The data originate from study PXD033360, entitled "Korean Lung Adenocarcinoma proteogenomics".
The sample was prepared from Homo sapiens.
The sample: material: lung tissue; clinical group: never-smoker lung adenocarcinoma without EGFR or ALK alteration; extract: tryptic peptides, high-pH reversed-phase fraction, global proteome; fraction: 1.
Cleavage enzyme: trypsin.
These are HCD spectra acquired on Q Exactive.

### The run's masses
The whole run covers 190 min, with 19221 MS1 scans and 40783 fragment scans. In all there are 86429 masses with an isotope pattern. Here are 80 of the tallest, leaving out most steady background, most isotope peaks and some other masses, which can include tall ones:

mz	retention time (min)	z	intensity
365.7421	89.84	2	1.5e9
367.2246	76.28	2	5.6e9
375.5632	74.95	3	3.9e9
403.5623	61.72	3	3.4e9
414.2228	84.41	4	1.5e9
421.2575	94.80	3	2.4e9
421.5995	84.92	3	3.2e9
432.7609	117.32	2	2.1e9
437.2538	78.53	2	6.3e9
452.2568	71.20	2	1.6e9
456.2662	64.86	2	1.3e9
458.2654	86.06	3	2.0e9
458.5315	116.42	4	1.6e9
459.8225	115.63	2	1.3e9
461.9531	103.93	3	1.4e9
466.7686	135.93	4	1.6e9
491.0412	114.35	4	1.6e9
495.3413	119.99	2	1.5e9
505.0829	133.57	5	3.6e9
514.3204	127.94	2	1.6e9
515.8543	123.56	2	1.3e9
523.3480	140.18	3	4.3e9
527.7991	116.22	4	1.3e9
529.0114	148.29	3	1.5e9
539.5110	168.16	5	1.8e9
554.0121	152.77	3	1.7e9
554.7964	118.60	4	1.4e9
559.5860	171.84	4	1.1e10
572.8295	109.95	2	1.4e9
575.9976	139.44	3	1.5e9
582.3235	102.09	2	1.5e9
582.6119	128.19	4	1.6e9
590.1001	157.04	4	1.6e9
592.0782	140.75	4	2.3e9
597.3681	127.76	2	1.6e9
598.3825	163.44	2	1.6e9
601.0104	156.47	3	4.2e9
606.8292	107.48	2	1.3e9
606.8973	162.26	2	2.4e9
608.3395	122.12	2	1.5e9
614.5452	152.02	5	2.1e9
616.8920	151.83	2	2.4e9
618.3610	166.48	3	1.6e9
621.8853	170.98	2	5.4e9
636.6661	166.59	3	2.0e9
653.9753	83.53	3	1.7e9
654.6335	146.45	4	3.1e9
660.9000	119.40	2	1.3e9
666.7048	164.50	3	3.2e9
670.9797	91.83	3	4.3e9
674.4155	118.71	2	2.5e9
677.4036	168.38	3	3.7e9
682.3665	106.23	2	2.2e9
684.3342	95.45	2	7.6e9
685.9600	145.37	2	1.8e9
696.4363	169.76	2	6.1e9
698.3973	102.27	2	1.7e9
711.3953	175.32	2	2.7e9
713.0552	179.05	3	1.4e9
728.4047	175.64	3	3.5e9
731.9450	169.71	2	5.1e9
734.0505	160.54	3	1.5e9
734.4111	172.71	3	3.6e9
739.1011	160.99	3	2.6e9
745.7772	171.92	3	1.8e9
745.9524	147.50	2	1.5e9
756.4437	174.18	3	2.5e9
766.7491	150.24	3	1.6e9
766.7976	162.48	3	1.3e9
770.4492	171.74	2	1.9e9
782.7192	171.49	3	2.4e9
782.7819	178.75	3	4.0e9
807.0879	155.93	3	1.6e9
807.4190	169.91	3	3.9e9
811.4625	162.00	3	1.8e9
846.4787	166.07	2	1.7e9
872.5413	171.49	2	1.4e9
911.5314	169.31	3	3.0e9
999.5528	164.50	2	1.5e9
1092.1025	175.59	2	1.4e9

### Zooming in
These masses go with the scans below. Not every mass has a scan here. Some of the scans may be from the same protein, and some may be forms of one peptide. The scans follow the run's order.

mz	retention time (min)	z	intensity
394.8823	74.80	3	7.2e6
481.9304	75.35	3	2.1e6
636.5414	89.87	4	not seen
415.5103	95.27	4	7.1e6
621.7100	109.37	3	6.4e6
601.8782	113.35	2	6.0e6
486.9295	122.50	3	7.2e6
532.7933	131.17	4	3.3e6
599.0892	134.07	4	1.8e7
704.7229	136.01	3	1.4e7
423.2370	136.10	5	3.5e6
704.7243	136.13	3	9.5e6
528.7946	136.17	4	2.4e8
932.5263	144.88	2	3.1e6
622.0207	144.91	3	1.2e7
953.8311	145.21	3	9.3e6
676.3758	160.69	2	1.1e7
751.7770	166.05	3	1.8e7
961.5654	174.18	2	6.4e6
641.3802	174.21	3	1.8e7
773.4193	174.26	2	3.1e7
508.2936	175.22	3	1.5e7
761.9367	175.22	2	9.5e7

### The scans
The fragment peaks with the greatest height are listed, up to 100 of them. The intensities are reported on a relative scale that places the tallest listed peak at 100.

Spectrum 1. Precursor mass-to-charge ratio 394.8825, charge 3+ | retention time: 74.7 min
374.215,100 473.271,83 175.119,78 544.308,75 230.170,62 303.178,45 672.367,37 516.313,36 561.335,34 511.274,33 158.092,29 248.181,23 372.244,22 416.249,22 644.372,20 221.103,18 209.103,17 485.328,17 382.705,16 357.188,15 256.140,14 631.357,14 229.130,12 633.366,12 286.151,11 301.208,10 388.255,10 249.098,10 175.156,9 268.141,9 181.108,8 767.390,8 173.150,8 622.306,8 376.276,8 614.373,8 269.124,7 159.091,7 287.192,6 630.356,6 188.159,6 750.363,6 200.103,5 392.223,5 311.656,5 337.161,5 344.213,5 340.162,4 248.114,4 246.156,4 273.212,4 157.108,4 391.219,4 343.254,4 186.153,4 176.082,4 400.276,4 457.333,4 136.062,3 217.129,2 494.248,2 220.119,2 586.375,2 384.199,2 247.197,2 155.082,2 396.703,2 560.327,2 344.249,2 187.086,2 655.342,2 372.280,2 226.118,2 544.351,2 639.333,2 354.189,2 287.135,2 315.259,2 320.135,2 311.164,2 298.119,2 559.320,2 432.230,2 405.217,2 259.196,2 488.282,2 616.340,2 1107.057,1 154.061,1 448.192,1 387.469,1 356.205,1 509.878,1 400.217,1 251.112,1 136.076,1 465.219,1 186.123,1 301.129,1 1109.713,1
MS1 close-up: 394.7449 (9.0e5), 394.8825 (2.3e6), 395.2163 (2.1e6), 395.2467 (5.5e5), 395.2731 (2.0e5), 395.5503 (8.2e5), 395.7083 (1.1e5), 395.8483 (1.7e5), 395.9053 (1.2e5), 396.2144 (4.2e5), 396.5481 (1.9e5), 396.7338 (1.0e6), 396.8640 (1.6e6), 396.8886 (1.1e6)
Interpreted peaks:
- y1-H2O, 157.108
- y1-NH3, 158.092
- imm(W), 159.091
- y1, 175.119
- int HA-CO, 181.108
- int AQ, 200.103
- int HA, 209.103
- y2-NH3, 229.130
- cleaved tag, 230.170
- y2, 246.156
- y5++, 256.140
- y3-NH3, 286.151
- y3, 303.178
- y6-NH3++, 311.656
- int AQH, 337.161
- y4-H2O, 356.205
- y4-NH3, 357.188
- y4, 374.215
- y8++, 384.199
- a1, 388.255
- b5-NH3++, 396.703
- b5++, 405.217
- b1, 416.249
- b2, 473.271
- y5-NH3, 494.248
- y5, 511.274
- a3, 516.313
- b3, 544.308
- y6-NH3, 622.306
- y6, 639.333
- a4, 644.372
- b4-NH3, 655.342
- b4, 672.367
- y8-NH3, 750.363
- y8, 767.390
Candidate: [TMT6plex]-WGAQHAGAR
Confidence: 99%
Source protein: Plasmanylethanolamine desaturase 1 (PEDS1, A5PLL7)

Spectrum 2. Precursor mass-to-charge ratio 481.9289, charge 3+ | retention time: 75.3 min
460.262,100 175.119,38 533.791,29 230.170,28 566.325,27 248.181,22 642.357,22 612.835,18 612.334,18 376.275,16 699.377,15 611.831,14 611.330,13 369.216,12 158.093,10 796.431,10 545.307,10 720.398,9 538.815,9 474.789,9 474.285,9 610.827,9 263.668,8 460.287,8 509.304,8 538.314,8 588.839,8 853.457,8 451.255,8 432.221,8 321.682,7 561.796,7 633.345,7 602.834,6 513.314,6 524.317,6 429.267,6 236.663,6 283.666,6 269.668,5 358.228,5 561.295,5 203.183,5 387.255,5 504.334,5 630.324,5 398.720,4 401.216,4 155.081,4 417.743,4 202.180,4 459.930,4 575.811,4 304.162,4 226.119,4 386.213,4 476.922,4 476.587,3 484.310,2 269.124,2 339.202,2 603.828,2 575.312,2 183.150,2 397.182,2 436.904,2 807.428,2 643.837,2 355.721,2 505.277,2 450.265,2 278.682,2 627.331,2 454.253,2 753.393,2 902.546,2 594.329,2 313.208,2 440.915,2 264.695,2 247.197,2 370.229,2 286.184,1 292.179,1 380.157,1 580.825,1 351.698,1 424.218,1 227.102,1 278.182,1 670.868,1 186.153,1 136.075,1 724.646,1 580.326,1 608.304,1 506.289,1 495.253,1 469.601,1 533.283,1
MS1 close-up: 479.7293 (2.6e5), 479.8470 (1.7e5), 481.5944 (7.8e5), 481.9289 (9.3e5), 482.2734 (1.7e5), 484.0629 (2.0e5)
Interpreted peaks:
- y1-NH3, 158.093
- y1, 175.119
- cleaved tag, 230.170
- y2, 304.162
- y5++, 321.682
- int PLQ, 339.202
- b2-CH4SO, 370.229
- y7++, 398.720
- b6++, 401.216
- y3, 432.221
- precursor-CH4SO+++, 460.262
- y9++, 505.277
- b8++, 506.289
- y10++, 533.791
- y4, 545.307
- b9-NH3++, 561.796
- b4-NH3, 630.324
- y5, 642.357
- y6, 699.377
- y7, 796.431
- y8, 853.457
Candidate: [TMT6plex]-M[Oxidation]GRGPGPLQER isolated at M+1
Confidence: 99%
Source protein: Matrin-3 (MATR3, P43243)

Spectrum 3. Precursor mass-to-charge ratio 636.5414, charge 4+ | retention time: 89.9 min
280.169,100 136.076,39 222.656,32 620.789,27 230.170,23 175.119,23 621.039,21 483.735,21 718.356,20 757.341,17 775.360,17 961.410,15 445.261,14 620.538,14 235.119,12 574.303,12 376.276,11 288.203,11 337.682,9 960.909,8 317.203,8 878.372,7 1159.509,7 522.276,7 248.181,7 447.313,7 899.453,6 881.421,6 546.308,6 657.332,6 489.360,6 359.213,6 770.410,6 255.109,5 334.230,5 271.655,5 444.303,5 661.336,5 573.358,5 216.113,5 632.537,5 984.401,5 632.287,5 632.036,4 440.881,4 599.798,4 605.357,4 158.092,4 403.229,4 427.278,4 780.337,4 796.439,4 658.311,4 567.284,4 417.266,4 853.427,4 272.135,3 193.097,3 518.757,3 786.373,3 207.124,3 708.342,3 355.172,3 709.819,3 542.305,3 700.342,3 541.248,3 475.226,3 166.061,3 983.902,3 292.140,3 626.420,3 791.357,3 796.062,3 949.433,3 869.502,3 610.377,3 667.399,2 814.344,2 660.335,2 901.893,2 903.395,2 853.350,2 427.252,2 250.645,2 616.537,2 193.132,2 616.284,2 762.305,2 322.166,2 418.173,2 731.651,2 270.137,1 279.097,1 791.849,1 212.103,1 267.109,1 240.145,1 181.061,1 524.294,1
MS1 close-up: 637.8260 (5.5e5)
Interpreted peaks:
- imm(Y), 136.076
- y1-NH3, 158.092
- y1, 175.119
- y3++, 222.656
- cleaved tag, 230.170
- y4-NH3++, 271.655
- int DR, 272.135
- int YD, 279.097
- y4++, 280.169
- y2, 288.203
- b1, 317.203
- y5++, 337.682
- a2, 417.266
- b2-H2O, 427.252
- y3-NH3, 427.278
- y3, 444.303
- b2, 445.261
- y7-NH3++, 475.226
- y7++, 483.735
- y8++, 541.248
- y4-NH3, 542.305
- a3, 546.308
- b3, 574.303
- precursor-CH4SO++++, 620.538
- precursor-CH4SO++++ M+1, 620.789
- precursor-CH4SO++++ M+2, 621.039
- precursor-H2O++++, 632.036
- precursor-NH3++++, 632.287
- precursor-NH3++++ M+1, 632.537
- y5-NH3, 657.332
- b9++, 658.311
- b4, 661.336
- b5-H2O, 700.342
- b5, 718.356
- b11-H2O++, 780.337
- y6-NH3, 786.373
- a6, 853.427
- b6, 881.421
- y7-NH3, 949.433
- b14-H2O++, 983.902
- b14-NH3++, 984.401
- b8, 1159.509
Candidate: [TMT6plex]-SQESGYYDRM[Oxidation]DYEDDRLR
Confidence: 90%
Source protein: Matrin-3 (MATR3, P43243)

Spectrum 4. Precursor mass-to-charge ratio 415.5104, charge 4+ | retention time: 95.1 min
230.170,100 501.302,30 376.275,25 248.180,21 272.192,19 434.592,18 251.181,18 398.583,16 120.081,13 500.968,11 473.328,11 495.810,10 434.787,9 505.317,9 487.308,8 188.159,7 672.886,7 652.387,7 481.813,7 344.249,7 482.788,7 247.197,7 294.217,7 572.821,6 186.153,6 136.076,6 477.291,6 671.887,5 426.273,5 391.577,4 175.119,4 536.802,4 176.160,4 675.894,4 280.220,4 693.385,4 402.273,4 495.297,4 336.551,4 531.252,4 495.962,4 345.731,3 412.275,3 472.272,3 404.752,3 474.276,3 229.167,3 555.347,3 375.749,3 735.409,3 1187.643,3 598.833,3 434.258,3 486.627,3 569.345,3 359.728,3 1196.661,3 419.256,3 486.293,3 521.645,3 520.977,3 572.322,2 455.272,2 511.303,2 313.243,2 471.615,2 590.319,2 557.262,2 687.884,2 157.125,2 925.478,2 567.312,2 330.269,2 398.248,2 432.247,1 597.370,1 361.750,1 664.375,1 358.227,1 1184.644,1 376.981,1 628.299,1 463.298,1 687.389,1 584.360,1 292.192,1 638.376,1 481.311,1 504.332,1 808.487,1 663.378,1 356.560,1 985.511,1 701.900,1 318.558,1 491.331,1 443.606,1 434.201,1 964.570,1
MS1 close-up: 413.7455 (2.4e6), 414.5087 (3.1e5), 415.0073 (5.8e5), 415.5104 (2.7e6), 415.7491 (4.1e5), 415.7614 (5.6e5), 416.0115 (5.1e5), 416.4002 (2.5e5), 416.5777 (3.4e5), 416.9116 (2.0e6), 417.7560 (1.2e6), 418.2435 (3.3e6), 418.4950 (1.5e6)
Interpreted peaks:
- imm(F), 120.081
- imm(Y), 136.076
- cleaved tag, 230.170
- b1++, 294.217
- b4+++, 336.551
- b2++, 375.749
- y1, 376.275
- b3++, 426.273
- y5++, 455.272
- y2-H2O, 487.308
- b4-NH3++, 495.810
- y2, 505.317
- y6++, 536.802
- b5-NH3++, 569.345
- y3, 652.387
- y4, 808.487
Candidate: [TMT6plex]-K[TMT6plex]YTRFEK[TMT6plex]
Confidence: 99%
Source protein: Serine/threonine-protein kinase PAK 1 (PAK1, Q13153) (or a close relative)

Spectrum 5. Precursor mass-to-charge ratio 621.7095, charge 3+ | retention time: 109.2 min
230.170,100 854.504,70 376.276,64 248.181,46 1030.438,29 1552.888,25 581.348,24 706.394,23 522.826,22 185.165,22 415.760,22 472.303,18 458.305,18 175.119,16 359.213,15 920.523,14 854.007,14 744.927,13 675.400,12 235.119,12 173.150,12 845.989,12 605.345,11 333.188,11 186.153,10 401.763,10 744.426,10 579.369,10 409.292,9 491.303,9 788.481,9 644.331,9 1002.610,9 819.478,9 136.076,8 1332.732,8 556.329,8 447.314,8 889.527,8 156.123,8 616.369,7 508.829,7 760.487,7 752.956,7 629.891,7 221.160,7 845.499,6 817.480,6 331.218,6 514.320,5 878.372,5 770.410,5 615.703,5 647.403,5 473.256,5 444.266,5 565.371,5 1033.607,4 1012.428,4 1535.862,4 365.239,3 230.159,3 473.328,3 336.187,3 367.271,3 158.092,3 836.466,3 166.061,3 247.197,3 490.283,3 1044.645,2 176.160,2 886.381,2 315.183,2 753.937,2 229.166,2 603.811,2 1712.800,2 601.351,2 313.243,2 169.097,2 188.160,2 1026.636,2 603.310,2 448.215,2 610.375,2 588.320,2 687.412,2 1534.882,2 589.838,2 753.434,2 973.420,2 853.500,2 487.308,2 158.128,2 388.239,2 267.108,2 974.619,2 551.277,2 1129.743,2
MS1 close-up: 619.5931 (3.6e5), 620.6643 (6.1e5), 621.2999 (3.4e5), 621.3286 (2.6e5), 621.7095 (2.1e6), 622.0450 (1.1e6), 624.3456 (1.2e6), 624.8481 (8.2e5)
Interpreted peaks:
- cleaved tag, 230.170
- a1, 331.218
- b1, 359.213
- y1, 376.276
- b3++, 415.760
- b4++, 472.303
- b2, 473.256
- y2, 491.303
- b5++, 522.826
- b6++, 579.369
- y3-NH3, 588.320
- y3, 605.345
- precursor-H2O+++, 615.703
- b7++, 629.891
- y4, 706.394
- b9++, 744.426
- b9++ M+1, 744.927
- y9++, 752.956
- y5, 819.478
- y6, 920.523
- b5-H2O, 1026.636
- y7, 1033.607
- b5, 1044.645
Candidate: [TMT6plex]-ENK[TMT6plex]ITITNDK[TMT6plex]
Confidence: 99%
Source protein: Heat shock cognate 71 kDa protein (HSPA8, P11142) (or a close relative)

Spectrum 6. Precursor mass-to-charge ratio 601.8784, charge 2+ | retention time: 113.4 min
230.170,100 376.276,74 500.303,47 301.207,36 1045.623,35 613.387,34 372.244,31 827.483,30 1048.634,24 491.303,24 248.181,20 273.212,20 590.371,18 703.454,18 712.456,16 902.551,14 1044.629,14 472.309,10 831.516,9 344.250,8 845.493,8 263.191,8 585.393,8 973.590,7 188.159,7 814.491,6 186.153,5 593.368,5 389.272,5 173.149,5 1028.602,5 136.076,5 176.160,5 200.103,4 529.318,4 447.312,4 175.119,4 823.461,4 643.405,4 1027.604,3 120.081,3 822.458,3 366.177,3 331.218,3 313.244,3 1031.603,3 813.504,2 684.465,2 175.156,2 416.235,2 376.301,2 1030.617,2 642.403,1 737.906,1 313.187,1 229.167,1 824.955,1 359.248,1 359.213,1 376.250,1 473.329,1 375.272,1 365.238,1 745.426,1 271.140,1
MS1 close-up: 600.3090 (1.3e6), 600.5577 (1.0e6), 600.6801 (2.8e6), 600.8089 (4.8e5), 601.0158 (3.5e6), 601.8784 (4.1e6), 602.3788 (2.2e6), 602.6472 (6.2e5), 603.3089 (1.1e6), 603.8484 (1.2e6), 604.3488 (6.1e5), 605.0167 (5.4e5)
Interpreted peaks:
- int AQ, 200.103
- cleaved tag, 230.170
- a1, 273.212
- b1, 301.207
- int AQL, 313.187
- a2, 344.250
- y1-NH3, 359.248
- b2, 372.244
- y1, 376.276
- a3, 472.309
- y2, 491.303
- b3, 500.303
- a4, 585.393
- y3, 590.371
- precursor-NH3++, 593.368
- b4, 613.387
- a5, 684.465
- y4, 703.454
- b5, 712.456
- y5-H2O, 813.504
- y5-NH3, 814.491
- b6, 827.483
- y5, 831.516
- y6, 902.551
Candidate: [TMT6plex]-AAQLVDK[TMT6plex]
Confidence: 99%
Source protein: BOS complex subunit NCLN (NCLN, Q969V3)

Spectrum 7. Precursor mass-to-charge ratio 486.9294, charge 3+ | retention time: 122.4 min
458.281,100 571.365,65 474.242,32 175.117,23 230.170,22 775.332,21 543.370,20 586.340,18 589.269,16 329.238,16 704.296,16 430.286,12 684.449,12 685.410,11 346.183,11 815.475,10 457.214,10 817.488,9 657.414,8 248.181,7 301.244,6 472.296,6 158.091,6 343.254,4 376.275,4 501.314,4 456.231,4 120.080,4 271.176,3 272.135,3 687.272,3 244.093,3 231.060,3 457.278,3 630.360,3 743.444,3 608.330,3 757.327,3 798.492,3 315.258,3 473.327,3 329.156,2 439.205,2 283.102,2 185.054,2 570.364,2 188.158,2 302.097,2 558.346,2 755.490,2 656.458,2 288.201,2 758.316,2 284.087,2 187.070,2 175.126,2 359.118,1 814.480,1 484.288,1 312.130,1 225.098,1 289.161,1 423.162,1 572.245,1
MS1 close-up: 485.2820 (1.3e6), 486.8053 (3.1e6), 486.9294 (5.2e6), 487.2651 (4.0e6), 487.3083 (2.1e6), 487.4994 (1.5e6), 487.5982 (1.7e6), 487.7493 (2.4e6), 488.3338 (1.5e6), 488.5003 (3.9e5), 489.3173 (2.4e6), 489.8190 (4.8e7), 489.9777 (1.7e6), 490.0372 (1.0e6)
Interpreted peaks:
- y1-NH3, 158.091
- y1, 175.117
- int AN[Deamidated], 187.070
- cleaved tag, 230.170
- int N[Deamidated]D, 231.060
- int DQ, 244.093
- y2-NH3, 272.135
- y2, 289.161
- a1, 301.244
- int AN[Deamidated]D, 302.097
- y3-NH3, 329.156
- b1, 329.238
- y3, 346.183
- int N[Deamidated]DQ, 359.118
- a2, 430.286
- y4-H2O, 456.231
- y4-NH3, 457.214
- b2, 458.281
- y4, 474.242
- a3, 543.370
- b3, 571.365
- y5-NH3, 572.245
- y5, 589.269
- a4, 656.458
- b4, 684.449
- y6-NH3, 687.272
- y6, 704.296
- b5, 755.490
- y7-H2O, 757.327
- y7, 775.332
Candidate: [TMT6plex]-VEIIAN[Deamidated]DQGNR
Confidence: 50%
Not ruled out: [TMT6plex]-VEILAN[Deamidated]DQGNR (confidence 50%)
I/L variants: identical fragment masses.
Source protein: Heat shock cognate 71 kDa protein (HSPA8, P11142) (or a close relative)

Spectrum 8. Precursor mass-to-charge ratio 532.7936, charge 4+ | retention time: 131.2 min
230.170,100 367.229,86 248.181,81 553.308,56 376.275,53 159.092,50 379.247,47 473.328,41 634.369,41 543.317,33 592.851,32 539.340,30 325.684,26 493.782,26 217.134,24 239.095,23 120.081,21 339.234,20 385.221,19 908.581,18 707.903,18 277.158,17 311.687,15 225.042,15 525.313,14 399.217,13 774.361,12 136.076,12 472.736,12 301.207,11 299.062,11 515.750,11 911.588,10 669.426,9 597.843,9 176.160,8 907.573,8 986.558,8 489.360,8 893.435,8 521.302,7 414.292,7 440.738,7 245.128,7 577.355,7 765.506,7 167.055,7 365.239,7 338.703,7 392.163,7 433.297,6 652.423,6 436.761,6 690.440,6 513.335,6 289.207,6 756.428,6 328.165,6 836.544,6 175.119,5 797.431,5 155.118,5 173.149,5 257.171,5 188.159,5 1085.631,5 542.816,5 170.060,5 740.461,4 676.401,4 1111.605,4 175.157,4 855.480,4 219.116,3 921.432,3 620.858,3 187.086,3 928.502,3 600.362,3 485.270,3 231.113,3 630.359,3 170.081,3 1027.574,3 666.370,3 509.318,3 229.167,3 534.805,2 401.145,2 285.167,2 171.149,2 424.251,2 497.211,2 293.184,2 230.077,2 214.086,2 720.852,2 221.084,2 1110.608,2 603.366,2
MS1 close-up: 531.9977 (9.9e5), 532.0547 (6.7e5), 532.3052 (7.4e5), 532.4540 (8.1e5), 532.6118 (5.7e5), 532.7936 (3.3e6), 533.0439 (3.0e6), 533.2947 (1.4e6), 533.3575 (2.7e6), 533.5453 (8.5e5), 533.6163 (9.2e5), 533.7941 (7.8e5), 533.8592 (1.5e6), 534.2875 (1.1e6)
Interpreted peaks:
- imm(F), 120.081
- imm(W), 159.092
- int PF-CO, 217.134
- int ND, 230.077
- cleaved tag, 230.170
- int PF, 245.128
- b2++, 277.158
- int AGR, 285.167
- b3++, 325.684
- a1, 339.234
- b1, 367.229
- y1, 376.275
- y5++, 379.247
- int PFM[Oxidation], 392.163
- b4++, 399.217
- y6++, 436.761
- b5++, 472.736
- y2, 473.328
- y7-NH3++, 485.270
- y7++, 493.782
- a2, 525.313
- y8-NH3++, 534.805
- y8++, 543.317
- b2, 553.308
- y9++, 592.851
- y10-CH4SO++, 634.369
- y10++, 666.370
- y4-NH3, 669.426
- y5-NH3, 740.461
- b4, 797.431
- y6-NH3, 855.480
- y7, 986.558
- y8, 1085.631
Candidate: [TMT6plex]-HWPFM[Oxidation]VVNDAGRPK[TMT6plex]
Confidence: 99%
Source protein: Heat shock cognate 71 kDa protein (HSPA8, P11142)

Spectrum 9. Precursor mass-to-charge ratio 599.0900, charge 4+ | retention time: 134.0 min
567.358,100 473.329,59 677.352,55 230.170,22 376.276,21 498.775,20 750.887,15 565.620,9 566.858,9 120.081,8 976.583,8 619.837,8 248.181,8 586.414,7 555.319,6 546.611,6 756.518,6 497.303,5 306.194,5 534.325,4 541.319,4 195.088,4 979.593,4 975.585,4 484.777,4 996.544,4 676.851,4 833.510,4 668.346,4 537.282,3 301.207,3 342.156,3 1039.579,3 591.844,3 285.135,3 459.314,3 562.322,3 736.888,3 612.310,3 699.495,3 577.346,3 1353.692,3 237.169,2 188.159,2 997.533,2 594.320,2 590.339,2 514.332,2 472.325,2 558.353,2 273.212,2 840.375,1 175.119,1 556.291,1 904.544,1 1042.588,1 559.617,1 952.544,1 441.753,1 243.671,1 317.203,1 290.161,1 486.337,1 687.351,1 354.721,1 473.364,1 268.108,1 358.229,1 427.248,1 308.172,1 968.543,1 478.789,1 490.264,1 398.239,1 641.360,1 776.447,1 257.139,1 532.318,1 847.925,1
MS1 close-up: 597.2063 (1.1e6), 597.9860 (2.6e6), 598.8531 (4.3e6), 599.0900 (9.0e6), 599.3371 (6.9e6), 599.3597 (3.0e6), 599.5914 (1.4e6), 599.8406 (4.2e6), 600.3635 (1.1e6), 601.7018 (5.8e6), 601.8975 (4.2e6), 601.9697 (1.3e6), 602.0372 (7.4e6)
Interpreted peaks:
- imm(F), 120.081
- int HG, 195.088
- cleaved tag, 230.170
- y2++, 237.169
- int FH-CO, 257.139
- int FH, 285.135
- b4++, 306.194
- int HGL, 308.172
- int FHG, 342.156
- b5++, 354.721
- y1, 376.276
- b6++, 398.239
- b7++, 441.753
- y2, 473.329
- a3, 486.337
- b8-NH3++, 490.264
- b3-NH3, 497.303
- b8++, 498.775
- b3, 514.332
- b13+++, 546.611
- b9++, 555.319
- b14+++, 565.620
- y3, 586.414
- b10++, 619.837
- b11-H2O++, 668.346
- b11++, 677.352
- y4, 699.495
- b12++, 750.887
- y5, 756.518
- b14++, 847.925
- a8, 968.543
- b8, 996.544
- b11, 1353.692
Candidate: [TMT6plex]-RGAPPSSNIEDFHGLLPK[TMT6plex]
Confidence: 99%
Source protein: Matrin-3 (MATR3, P43243)

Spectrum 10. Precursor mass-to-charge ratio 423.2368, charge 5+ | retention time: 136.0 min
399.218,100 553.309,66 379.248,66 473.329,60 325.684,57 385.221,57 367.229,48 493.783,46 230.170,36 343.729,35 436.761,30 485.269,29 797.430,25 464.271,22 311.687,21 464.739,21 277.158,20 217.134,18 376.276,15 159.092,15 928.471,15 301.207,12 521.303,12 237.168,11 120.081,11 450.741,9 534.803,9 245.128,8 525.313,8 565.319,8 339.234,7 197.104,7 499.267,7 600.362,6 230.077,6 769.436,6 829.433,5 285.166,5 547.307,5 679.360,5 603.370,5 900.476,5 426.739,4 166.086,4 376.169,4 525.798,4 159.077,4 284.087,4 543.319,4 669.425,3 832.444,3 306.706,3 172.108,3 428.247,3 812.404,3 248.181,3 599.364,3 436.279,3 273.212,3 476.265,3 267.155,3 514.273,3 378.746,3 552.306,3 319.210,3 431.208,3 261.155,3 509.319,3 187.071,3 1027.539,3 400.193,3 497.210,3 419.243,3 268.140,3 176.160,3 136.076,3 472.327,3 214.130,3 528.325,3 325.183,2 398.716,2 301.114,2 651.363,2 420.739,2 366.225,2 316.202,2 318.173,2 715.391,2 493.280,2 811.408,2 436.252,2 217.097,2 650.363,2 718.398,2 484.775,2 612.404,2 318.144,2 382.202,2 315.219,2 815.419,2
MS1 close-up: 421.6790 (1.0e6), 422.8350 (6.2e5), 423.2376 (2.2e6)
Relative to scan 8, this peptide measures about 16.00 Da lighter. Shared peaks include scan 8's b4, b4++, y1, y2, y5++, y6++, y7++ and y8++. Moved by the same mass, divided by the ion's charge: scan 8's b5++ to 464.739.
Interpreted peaks:
- imm(F), 120.081
- int DA-CO, 159.077
- imm(W), 159.092
- int DA, 187.071
- int GR, 214.130
- int PF-CO, 217.134
- int ND, 230.077
- cleaved tag, 230.170
- y2++, 237.168
- int PF, 245.128
- b2++, 277.158
- int AGR, 285.166
- int NDA, 301.114
- y3-NH3++, 306.706
- y3++, 315.219
- b3++, 325.684
- a1, 339.234
- y4++, 343.729
- b1, 367.229
- int PFM, 376.169
- y1, 376.276
- y5++, 379.248
- b4++, 399.218
- int DAGR, 400.193
- y6-NH3++, 428.247
- int WPF, 431.208
- y6++, 436.761
- b5++, 464.739
- y2, 473.329
- y7-H2O++, 484.775
- y7-NH3++, 485.269
- y7++, 493.783
- b6++, 514.273
- a2, 525.313
- y8-NH3++, 534.803
- y8++, 543.319
- b2, 553.309
- y3-NH3, 612.404
- b3, 650.363
- y4-NH3, 669.425
- a4, 769.436
- b4, 797.430
- a5, 900.476
- b5, 928.471
- b6, 1027.539
Candidate: [TMT6plex]-HWPFMVVNDAGRPK[TMT6plex]
Confidence: 99%
Source protein: Heat shock cognate 71 kDa protein (HSPA8, P11142)

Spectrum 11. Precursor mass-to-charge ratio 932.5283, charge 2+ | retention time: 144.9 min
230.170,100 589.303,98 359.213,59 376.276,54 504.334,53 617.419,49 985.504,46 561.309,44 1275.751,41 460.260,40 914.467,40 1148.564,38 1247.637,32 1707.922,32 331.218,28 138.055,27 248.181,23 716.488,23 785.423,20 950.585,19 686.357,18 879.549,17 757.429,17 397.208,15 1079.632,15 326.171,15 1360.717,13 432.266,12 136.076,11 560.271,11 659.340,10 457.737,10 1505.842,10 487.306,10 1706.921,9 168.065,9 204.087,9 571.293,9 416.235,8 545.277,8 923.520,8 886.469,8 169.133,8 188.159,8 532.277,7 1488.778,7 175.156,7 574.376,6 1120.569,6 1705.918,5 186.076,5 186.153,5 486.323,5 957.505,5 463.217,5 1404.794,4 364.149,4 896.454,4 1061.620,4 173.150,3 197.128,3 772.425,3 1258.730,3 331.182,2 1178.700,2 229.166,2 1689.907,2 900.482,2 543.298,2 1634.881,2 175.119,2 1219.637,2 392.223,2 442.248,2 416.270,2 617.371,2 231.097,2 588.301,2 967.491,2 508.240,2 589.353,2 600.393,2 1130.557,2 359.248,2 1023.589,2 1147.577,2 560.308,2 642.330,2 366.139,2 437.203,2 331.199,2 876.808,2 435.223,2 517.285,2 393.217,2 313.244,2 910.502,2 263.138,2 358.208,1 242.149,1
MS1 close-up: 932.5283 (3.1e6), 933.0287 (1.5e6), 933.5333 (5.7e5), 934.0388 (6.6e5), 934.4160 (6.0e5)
Interpreted peaks:
- imm(Y), 136.076
- int PV-CO, 169.133
- int PV, 197.128
- cleaved tag, 230.170
- int TE, 231.097
- int IQ, 242.149
- int YV, 263.138
- int EPV, 326.171
- a1, 331.218
- b1, 359.213
- y1-NH3, 359.248
- int EAY, 364.149
- y1, 376.276
- int PVEA, 397.208
- a2, 432.266
- b2-H2O, 442.248
- b2, 460.260
- int VEAY, 463.217
- y2-H2O, 486.323
- y2-NH3, 487.306
- y2, 504.334
- int PVEAY, 560.271
- a3, 561.309
- b3-H2O, 571.293
- b3, 589.303
- y3-NH3, 600.393
- y3, 617.419
- int PVEAYV, 659.340
- b4, 686.357
- y4, 716.488
- a5, 757.429
- b5, 785.423
- y5, 879.549
- a6, 886.469
- b6-H2O, 896.454
- b6, 914.467
- precursor-H2O++, 923.520
- y6, 950.585
- a7, 957.505
- b7-H2O, 967.491
- b7, 985.504
- y7-H2O, 1061.620
- y7, 1079.632
- a8, 1120.569
- b8-H2O, 1130.557
- b8, 1148.564
- y8, 1178.700
- a9, 1219.637
- b9, 1247.637
- y9-NH3, 1258.730
- y9, 1275.751
- b10, 1360.717
- y10, 1404.794
- b11, 1488.778
- y11, 1505.842
Candidate: [TMT6plex]-ETEPVEAYVIQK[TMT6plex]
Confidence: 99%
Source protein: Microtubule-associated protein 1B (MAP1B, P46821)

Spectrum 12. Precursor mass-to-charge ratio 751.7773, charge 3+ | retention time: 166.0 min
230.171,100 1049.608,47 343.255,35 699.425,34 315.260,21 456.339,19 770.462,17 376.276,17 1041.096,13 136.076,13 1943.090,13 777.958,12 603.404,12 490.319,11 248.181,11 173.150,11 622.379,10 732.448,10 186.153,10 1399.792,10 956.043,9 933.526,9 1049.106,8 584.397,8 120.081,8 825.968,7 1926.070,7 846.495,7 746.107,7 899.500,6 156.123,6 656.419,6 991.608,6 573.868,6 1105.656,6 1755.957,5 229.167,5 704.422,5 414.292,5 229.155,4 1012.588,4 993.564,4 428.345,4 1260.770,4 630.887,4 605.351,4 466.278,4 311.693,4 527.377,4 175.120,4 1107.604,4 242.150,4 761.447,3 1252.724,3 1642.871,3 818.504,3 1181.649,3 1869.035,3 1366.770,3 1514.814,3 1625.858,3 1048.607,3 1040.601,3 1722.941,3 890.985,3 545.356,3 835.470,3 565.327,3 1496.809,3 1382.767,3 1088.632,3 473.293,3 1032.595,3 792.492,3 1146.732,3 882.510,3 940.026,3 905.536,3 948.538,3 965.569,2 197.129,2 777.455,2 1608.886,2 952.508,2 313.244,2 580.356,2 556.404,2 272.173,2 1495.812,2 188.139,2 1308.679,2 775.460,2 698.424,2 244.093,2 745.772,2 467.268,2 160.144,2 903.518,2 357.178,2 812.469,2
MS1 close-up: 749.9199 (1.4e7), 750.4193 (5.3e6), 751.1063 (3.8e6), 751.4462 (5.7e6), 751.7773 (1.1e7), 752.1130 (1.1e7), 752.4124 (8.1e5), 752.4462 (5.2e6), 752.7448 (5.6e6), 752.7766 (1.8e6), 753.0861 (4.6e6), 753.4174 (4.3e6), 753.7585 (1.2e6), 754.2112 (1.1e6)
Interpreted peaks:
- imm(F), 120.081
- cleaved tag, 230.171
- a1, 315.260
- b1, 343.255
- int LQD, 357.178
- y1, 376.276
- a2, 428.345
- b2, 456.339
- y2-NH3, 473.293
- y2, 490.319
- y5++, 545.356
- a3, 556.404
- y6++, 573.868
- b3, 584.397
- y3, 603.404
- y7-NH3++, 622.379
- y7++, 630.887
- b4, 699.425
- y8++, 704.422
- y4, 732.448
- precursor-H2O+++, 745.772
- precursor-NH3+++, 746.107
- b9++, 761.447
- y9++, 777.958
- a5, 818.504
- b10++, 825.968
- y10++, 835.470
- b5, 846.495
- b11++, 882.510
- y11-NH3++, 890.985
- y11++, 899.500
- y12++, 956.043
- a6, 965.569
- b6, 993.564
- b7, 1107.604
- y6, 1146.732
- y7, 1260.770
Candidate: [TMT6plex]-LLQDFFNGK[TMT6plex]ELNK[TMT6plex]
Confidence: 99%
Source protein: Heat shock cognate 71 kDa protein (HSPA8, P11142) (or a close relative)

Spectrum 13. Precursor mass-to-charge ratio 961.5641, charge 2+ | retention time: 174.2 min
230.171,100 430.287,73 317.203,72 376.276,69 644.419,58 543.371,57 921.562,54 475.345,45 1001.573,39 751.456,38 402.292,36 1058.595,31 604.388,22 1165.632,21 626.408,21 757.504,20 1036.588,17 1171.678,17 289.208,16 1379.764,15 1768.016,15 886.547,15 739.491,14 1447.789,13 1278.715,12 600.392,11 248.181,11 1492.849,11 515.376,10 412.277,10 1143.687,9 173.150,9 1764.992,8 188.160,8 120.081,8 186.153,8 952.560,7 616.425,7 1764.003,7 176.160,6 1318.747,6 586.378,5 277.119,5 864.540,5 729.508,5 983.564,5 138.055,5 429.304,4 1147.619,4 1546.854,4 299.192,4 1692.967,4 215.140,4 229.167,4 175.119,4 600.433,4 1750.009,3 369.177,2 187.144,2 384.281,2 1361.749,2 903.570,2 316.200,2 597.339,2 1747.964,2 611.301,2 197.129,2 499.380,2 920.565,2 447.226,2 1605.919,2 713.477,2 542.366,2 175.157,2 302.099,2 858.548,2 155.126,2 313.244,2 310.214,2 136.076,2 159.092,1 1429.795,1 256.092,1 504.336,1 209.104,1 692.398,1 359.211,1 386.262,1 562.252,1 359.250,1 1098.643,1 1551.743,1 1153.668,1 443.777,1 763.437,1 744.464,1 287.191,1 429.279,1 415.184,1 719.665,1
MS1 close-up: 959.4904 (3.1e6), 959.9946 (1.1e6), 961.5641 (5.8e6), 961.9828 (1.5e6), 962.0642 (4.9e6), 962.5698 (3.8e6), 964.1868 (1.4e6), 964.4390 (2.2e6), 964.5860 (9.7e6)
Interpreted peaks:
- imm(F), 120.081
- int LT-CO, 187.144
- int LT-H2O, 197.129
- int LT, 215.140
- cleaved tag, 230.171
- int FE, 277.119
- a1, 289.208
- int EDG, 302.099
- b1, 317.203
- y1-NH3, 359.250
- y1, 376.276
- a2, 402.292
- b2-H2O, 412.277
- int IEDG, 415.184
- b2, 430.287
- int GIFE, 447.226
- y2, 475.345
- a3, 515.376
- b3, 543.371
- y3-H2O, 586.378
- y3, 604.388
- a4, 616.425
- b4-H2O, 626.408
- b4, 644.419
- a5, 729.508
- b5-H2O, 739.491
- y4, 751.456
- b5, 757.504
- a6, 858.548
- y5, 864.540
- b6, 886.547
- y6, 921.562
- precursor-H2O++, 952.560
- b7-H2O, 983.564
- b7, 1001.573
- y7, 1036.588
- b8, 1058.595
- a9, 1143.687
- y8-H2O, 1147.619
- b9-H2O, 1153.668
- y8, 1165.632
- b9, 1171.678
- y9, 1278.715
- b10, 1318.747
- y10-H2O, 1361.749
- y10, 1379.764
- b11, 1447.789
- y11, 1492.849
- b12, 1546.854
- y12, 1605.919
Candidate: [TMT6plex]-SILTIEDGIFEVK[TMT6plex]
Confidence: 99%
Source protein: Heat shock cognate 71 kDa protein (HSPA8, P11142) (or a close relative)

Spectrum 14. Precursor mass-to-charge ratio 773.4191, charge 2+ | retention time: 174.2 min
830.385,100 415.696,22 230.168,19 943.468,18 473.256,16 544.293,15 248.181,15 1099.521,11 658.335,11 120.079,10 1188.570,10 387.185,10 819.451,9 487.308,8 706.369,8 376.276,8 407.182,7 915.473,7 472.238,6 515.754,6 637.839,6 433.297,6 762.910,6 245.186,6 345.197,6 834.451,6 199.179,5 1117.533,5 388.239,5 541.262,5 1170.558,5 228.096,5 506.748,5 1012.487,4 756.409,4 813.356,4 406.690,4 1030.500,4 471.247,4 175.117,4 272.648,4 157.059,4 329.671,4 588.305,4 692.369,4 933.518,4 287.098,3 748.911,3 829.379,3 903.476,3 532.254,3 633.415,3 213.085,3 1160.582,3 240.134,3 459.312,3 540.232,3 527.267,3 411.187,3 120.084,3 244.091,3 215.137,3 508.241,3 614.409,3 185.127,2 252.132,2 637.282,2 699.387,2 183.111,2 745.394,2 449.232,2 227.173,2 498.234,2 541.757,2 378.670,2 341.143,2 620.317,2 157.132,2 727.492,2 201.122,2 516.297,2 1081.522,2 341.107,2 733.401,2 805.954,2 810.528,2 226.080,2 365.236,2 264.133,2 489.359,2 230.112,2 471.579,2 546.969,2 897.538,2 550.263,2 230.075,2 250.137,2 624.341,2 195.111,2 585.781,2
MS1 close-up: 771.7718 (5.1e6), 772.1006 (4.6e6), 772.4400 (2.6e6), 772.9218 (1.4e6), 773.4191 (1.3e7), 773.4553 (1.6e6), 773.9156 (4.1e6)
Interpreted peaks:
- y2-H2O, 227.173
- cleaved tag, 230.168
- y2, 245.186
- int NDG, 287.098
- b1, 345.197
- b2, 473.256
- a3, 516.297
- b3-NH3, 527.267
- b3, 544.293
- b4, 658.335
- b6-NH3, 813.356
- b6, 830.385
- a7, 915.473
- b7, 943.468
- b8-H2O, 1012.487
- b8, 1030.500
- b9-H2O, 1099.521
- b9, 1117.533
- a10, 1160.582
- b10-H2O, 1170.558
- b10, 1188.570
Candidate: [TMT6plex]-DQANDGLSSALLI
Confidence: 99%
Source protein: Extended synaptotagmin-2 (ESYT2, A0FGR8)

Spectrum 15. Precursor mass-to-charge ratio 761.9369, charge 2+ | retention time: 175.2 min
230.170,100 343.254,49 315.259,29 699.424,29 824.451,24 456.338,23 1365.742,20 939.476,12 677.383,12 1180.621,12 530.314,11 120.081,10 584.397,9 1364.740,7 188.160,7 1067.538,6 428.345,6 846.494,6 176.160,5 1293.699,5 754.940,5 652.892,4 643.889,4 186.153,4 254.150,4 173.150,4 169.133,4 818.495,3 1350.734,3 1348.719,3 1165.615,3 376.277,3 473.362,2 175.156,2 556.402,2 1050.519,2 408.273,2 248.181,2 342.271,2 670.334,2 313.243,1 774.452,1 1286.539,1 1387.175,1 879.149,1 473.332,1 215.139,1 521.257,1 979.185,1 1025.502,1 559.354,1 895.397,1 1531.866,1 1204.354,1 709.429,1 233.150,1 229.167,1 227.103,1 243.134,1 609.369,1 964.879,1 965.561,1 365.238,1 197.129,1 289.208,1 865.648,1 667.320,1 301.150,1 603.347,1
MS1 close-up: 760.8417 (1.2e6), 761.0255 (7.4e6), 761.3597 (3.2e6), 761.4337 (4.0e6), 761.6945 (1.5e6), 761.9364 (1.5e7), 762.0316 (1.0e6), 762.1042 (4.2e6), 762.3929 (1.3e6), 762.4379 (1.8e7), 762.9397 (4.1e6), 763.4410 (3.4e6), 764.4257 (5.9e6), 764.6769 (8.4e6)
Relative to scan 12, the neutral mass is about 730.45 Da lighter. Recurring here: that scan's b1, b2, b3, b4, b5 and y1. Shifted by that mass: scan 12's y7 to 530.314 (y3 here).
Interpreted peaks:
- imm(F), 120.081
- cleaved tag, 230.170
- a1, 315.259
- b1, 343.254
- y1, 376.277
- a2, 428.345
- b2, 456.338
- y3, 530.314
- a3, 556.402
- b3, 584.397
- y4, 677.383
- b4, 699.424
- a5, 818.495
- y5, 824.451
- b5, 846.494
- y6, 939.476
- y7-NH3, 1050.519
- y7, 1067.538
- y8, 1180.621
Candidate: [TMT6plex]-LLQDFFN[Ammonia-loss]GK[TMT6plex]
Confidence: 75%
Source protein: Heat shock cognate 71 kDa protein (HSPA8, P11142) (or a close relative), if the peptide is right

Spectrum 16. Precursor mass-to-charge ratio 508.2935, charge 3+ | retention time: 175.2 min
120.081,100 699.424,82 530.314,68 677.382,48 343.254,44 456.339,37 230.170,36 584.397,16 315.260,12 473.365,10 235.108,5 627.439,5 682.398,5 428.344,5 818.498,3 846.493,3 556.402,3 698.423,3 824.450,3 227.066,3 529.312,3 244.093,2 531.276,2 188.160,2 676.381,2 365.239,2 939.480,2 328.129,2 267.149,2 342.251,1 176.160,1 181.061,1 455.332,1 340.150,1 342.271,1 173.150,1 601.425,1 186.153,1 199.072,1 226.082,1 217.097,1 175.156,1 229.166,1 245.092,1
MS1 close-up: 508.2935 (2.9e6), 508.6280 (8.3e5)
Relative to scan 12, the neutral mass is about 730.45 Da lighter. The peaks in common include scan 12's b1, b2, b3, b4 and b5. Shifted by that mass: that scan's y7 to 530.314 (y3 here).
Interpreted peaks:
- imm(F), 120.081
- int FN[Ammonia-loss]-CO, 217.097
- cleaved tag, 230.170
- int QD, 244.093
- int FN[Ammonia-loss], 245.092
- a1, 315.260
- b1, 343.254
- a2, 428.344
- b2, 456.339
- y3, 530.314
- a3, 556.402
- b3, 584.397
- y4, 677.382
- b4-NH3, 682.398
- b4, 699.424
- a5, 818.498
- y5, 824.450
- b5, 846.493
- y6, 939.480
Candidate: [TMT6plex]-LLQDFFN[Ammonia-loss]GK[TMT6plex]
Confidence: 75%
Source protein: Heat shock cognate 71 kDa protein (HSPA8, P11142) (or a close relative), if the peptide is right

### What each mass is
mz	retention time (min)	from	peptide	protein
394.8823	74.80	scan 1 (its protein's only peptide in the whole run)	[TMT6plex]-WGAQHAGAR	PEDS1 (rests on one peptide)
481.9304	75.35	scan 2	[TMT6plex]-M[Oxidation]GRGPGPLQER isolated at M+1	MATR3
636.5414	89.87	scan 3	[TMT6plex]-SQESGYYDRM[Oxidation]DYEDDRLR	MATR3
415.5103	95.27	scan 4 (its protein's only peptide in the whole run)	[TMT6plex]-K[TMT6plex]YTRFEK[TMT6plex]	PAK1 (or a close relative) (rests on one peptide)
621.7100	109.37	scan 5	[TMT6plex]-ENK[TMT6plex]ITITNDK[TMT6plex]	HSPA8 (or a close relative)
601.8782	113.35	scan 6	[TMT6plex]-AAQLVDK[TMT6plex]	NCLN
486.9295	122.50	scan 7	[TMT6plex]-VEIIAN[Deamidated]DQGNR (I or L uncertain)	HSPA8 (or a close relative)
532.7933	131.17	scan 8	[TMT6plex]-HWPFM[Oxidation]VVNDAGRPK[TMT6plex]	HSPA8
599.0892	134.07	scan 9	[TMT6plex]-RGAPPSSNIEDFHGLLPK[TMT6plex]	MATR3
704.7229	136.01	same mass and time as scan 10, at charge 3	[TMT6plex]-HWPFMVVNDAGRPK[TMT6plex]	HSPA8
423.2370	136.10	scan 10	[TMT6plex]-HWPFMVVNDAGRPK[TMT6plex]	HSPA8
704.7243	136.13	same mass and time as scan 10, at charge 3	[TMT6plex]-HWPFMVVNDAGRPK[TMT6plex]	HSPA8
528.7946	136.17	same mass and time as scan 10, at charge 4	[TMT6plex]-HWPFMVVNDAGRPK[TMT6plex]	HSPA8
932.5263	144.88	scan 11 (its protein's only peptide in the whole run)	[TMT6plex]-ETEPVEAYVIQK[TMT6plex]	MAP1B (rests on one peptide)
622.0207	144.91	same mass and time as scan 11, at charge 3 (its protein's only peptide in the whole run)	[TMT6plex]-ETEPVEAYVIQK[TMT6plex]	MAP1B (rests on one peptide)
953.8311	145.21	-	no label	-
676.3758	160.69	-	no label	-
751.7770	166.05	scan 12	[TMT6plex]-LLQDFFNGK[TMT6plex]ELNK[TMT6plex]	HSPA8 (or a close relative)
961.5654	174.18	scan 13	[TMT6plex]-SILTIEDGIFEVK[TMT6plex]	HSPA8 (or a close relative)
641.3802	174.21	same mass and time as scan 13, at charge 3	[TMT6plex]-SILTIEDGIFEVK[TMT6plex]	HSPA8 (or a close relative)
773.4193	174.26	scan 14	[TMT6plex]-DQANDGLSSALLI	ESYT2
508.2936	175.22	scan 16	[TMT6plex]-LLQDFFN[Ammonia-loss]GK[TMT6plex] (uncertain)	HSPA8 (or a close relative), if the peptide is right
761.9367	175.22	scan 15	[TMT6plex]-LLQDFFN[Ammonia-loss]GK[TMT6plex] (uncertain)	HSPA8 (or a close relative), if the peptide is right

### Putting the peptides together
- Scans 2, 3 and 9: 3 peptides of Matrin-3 (MATR3, P43243). These scans cover residues 208-225, 253-263 and 270-287 of its 847 residues.
- Scans 5, 7, 8, 10, 12 and 13: 5 peptides of Heat shock cognate 71 kDa protein (HSPA8, P11142). These scans cover residues 26-36, 89-102, 208-220, 349-361 and 498-507 of its 646 residues. 4 of the peptides could also come from a close relative. Scans 15 and 16 may belong here too.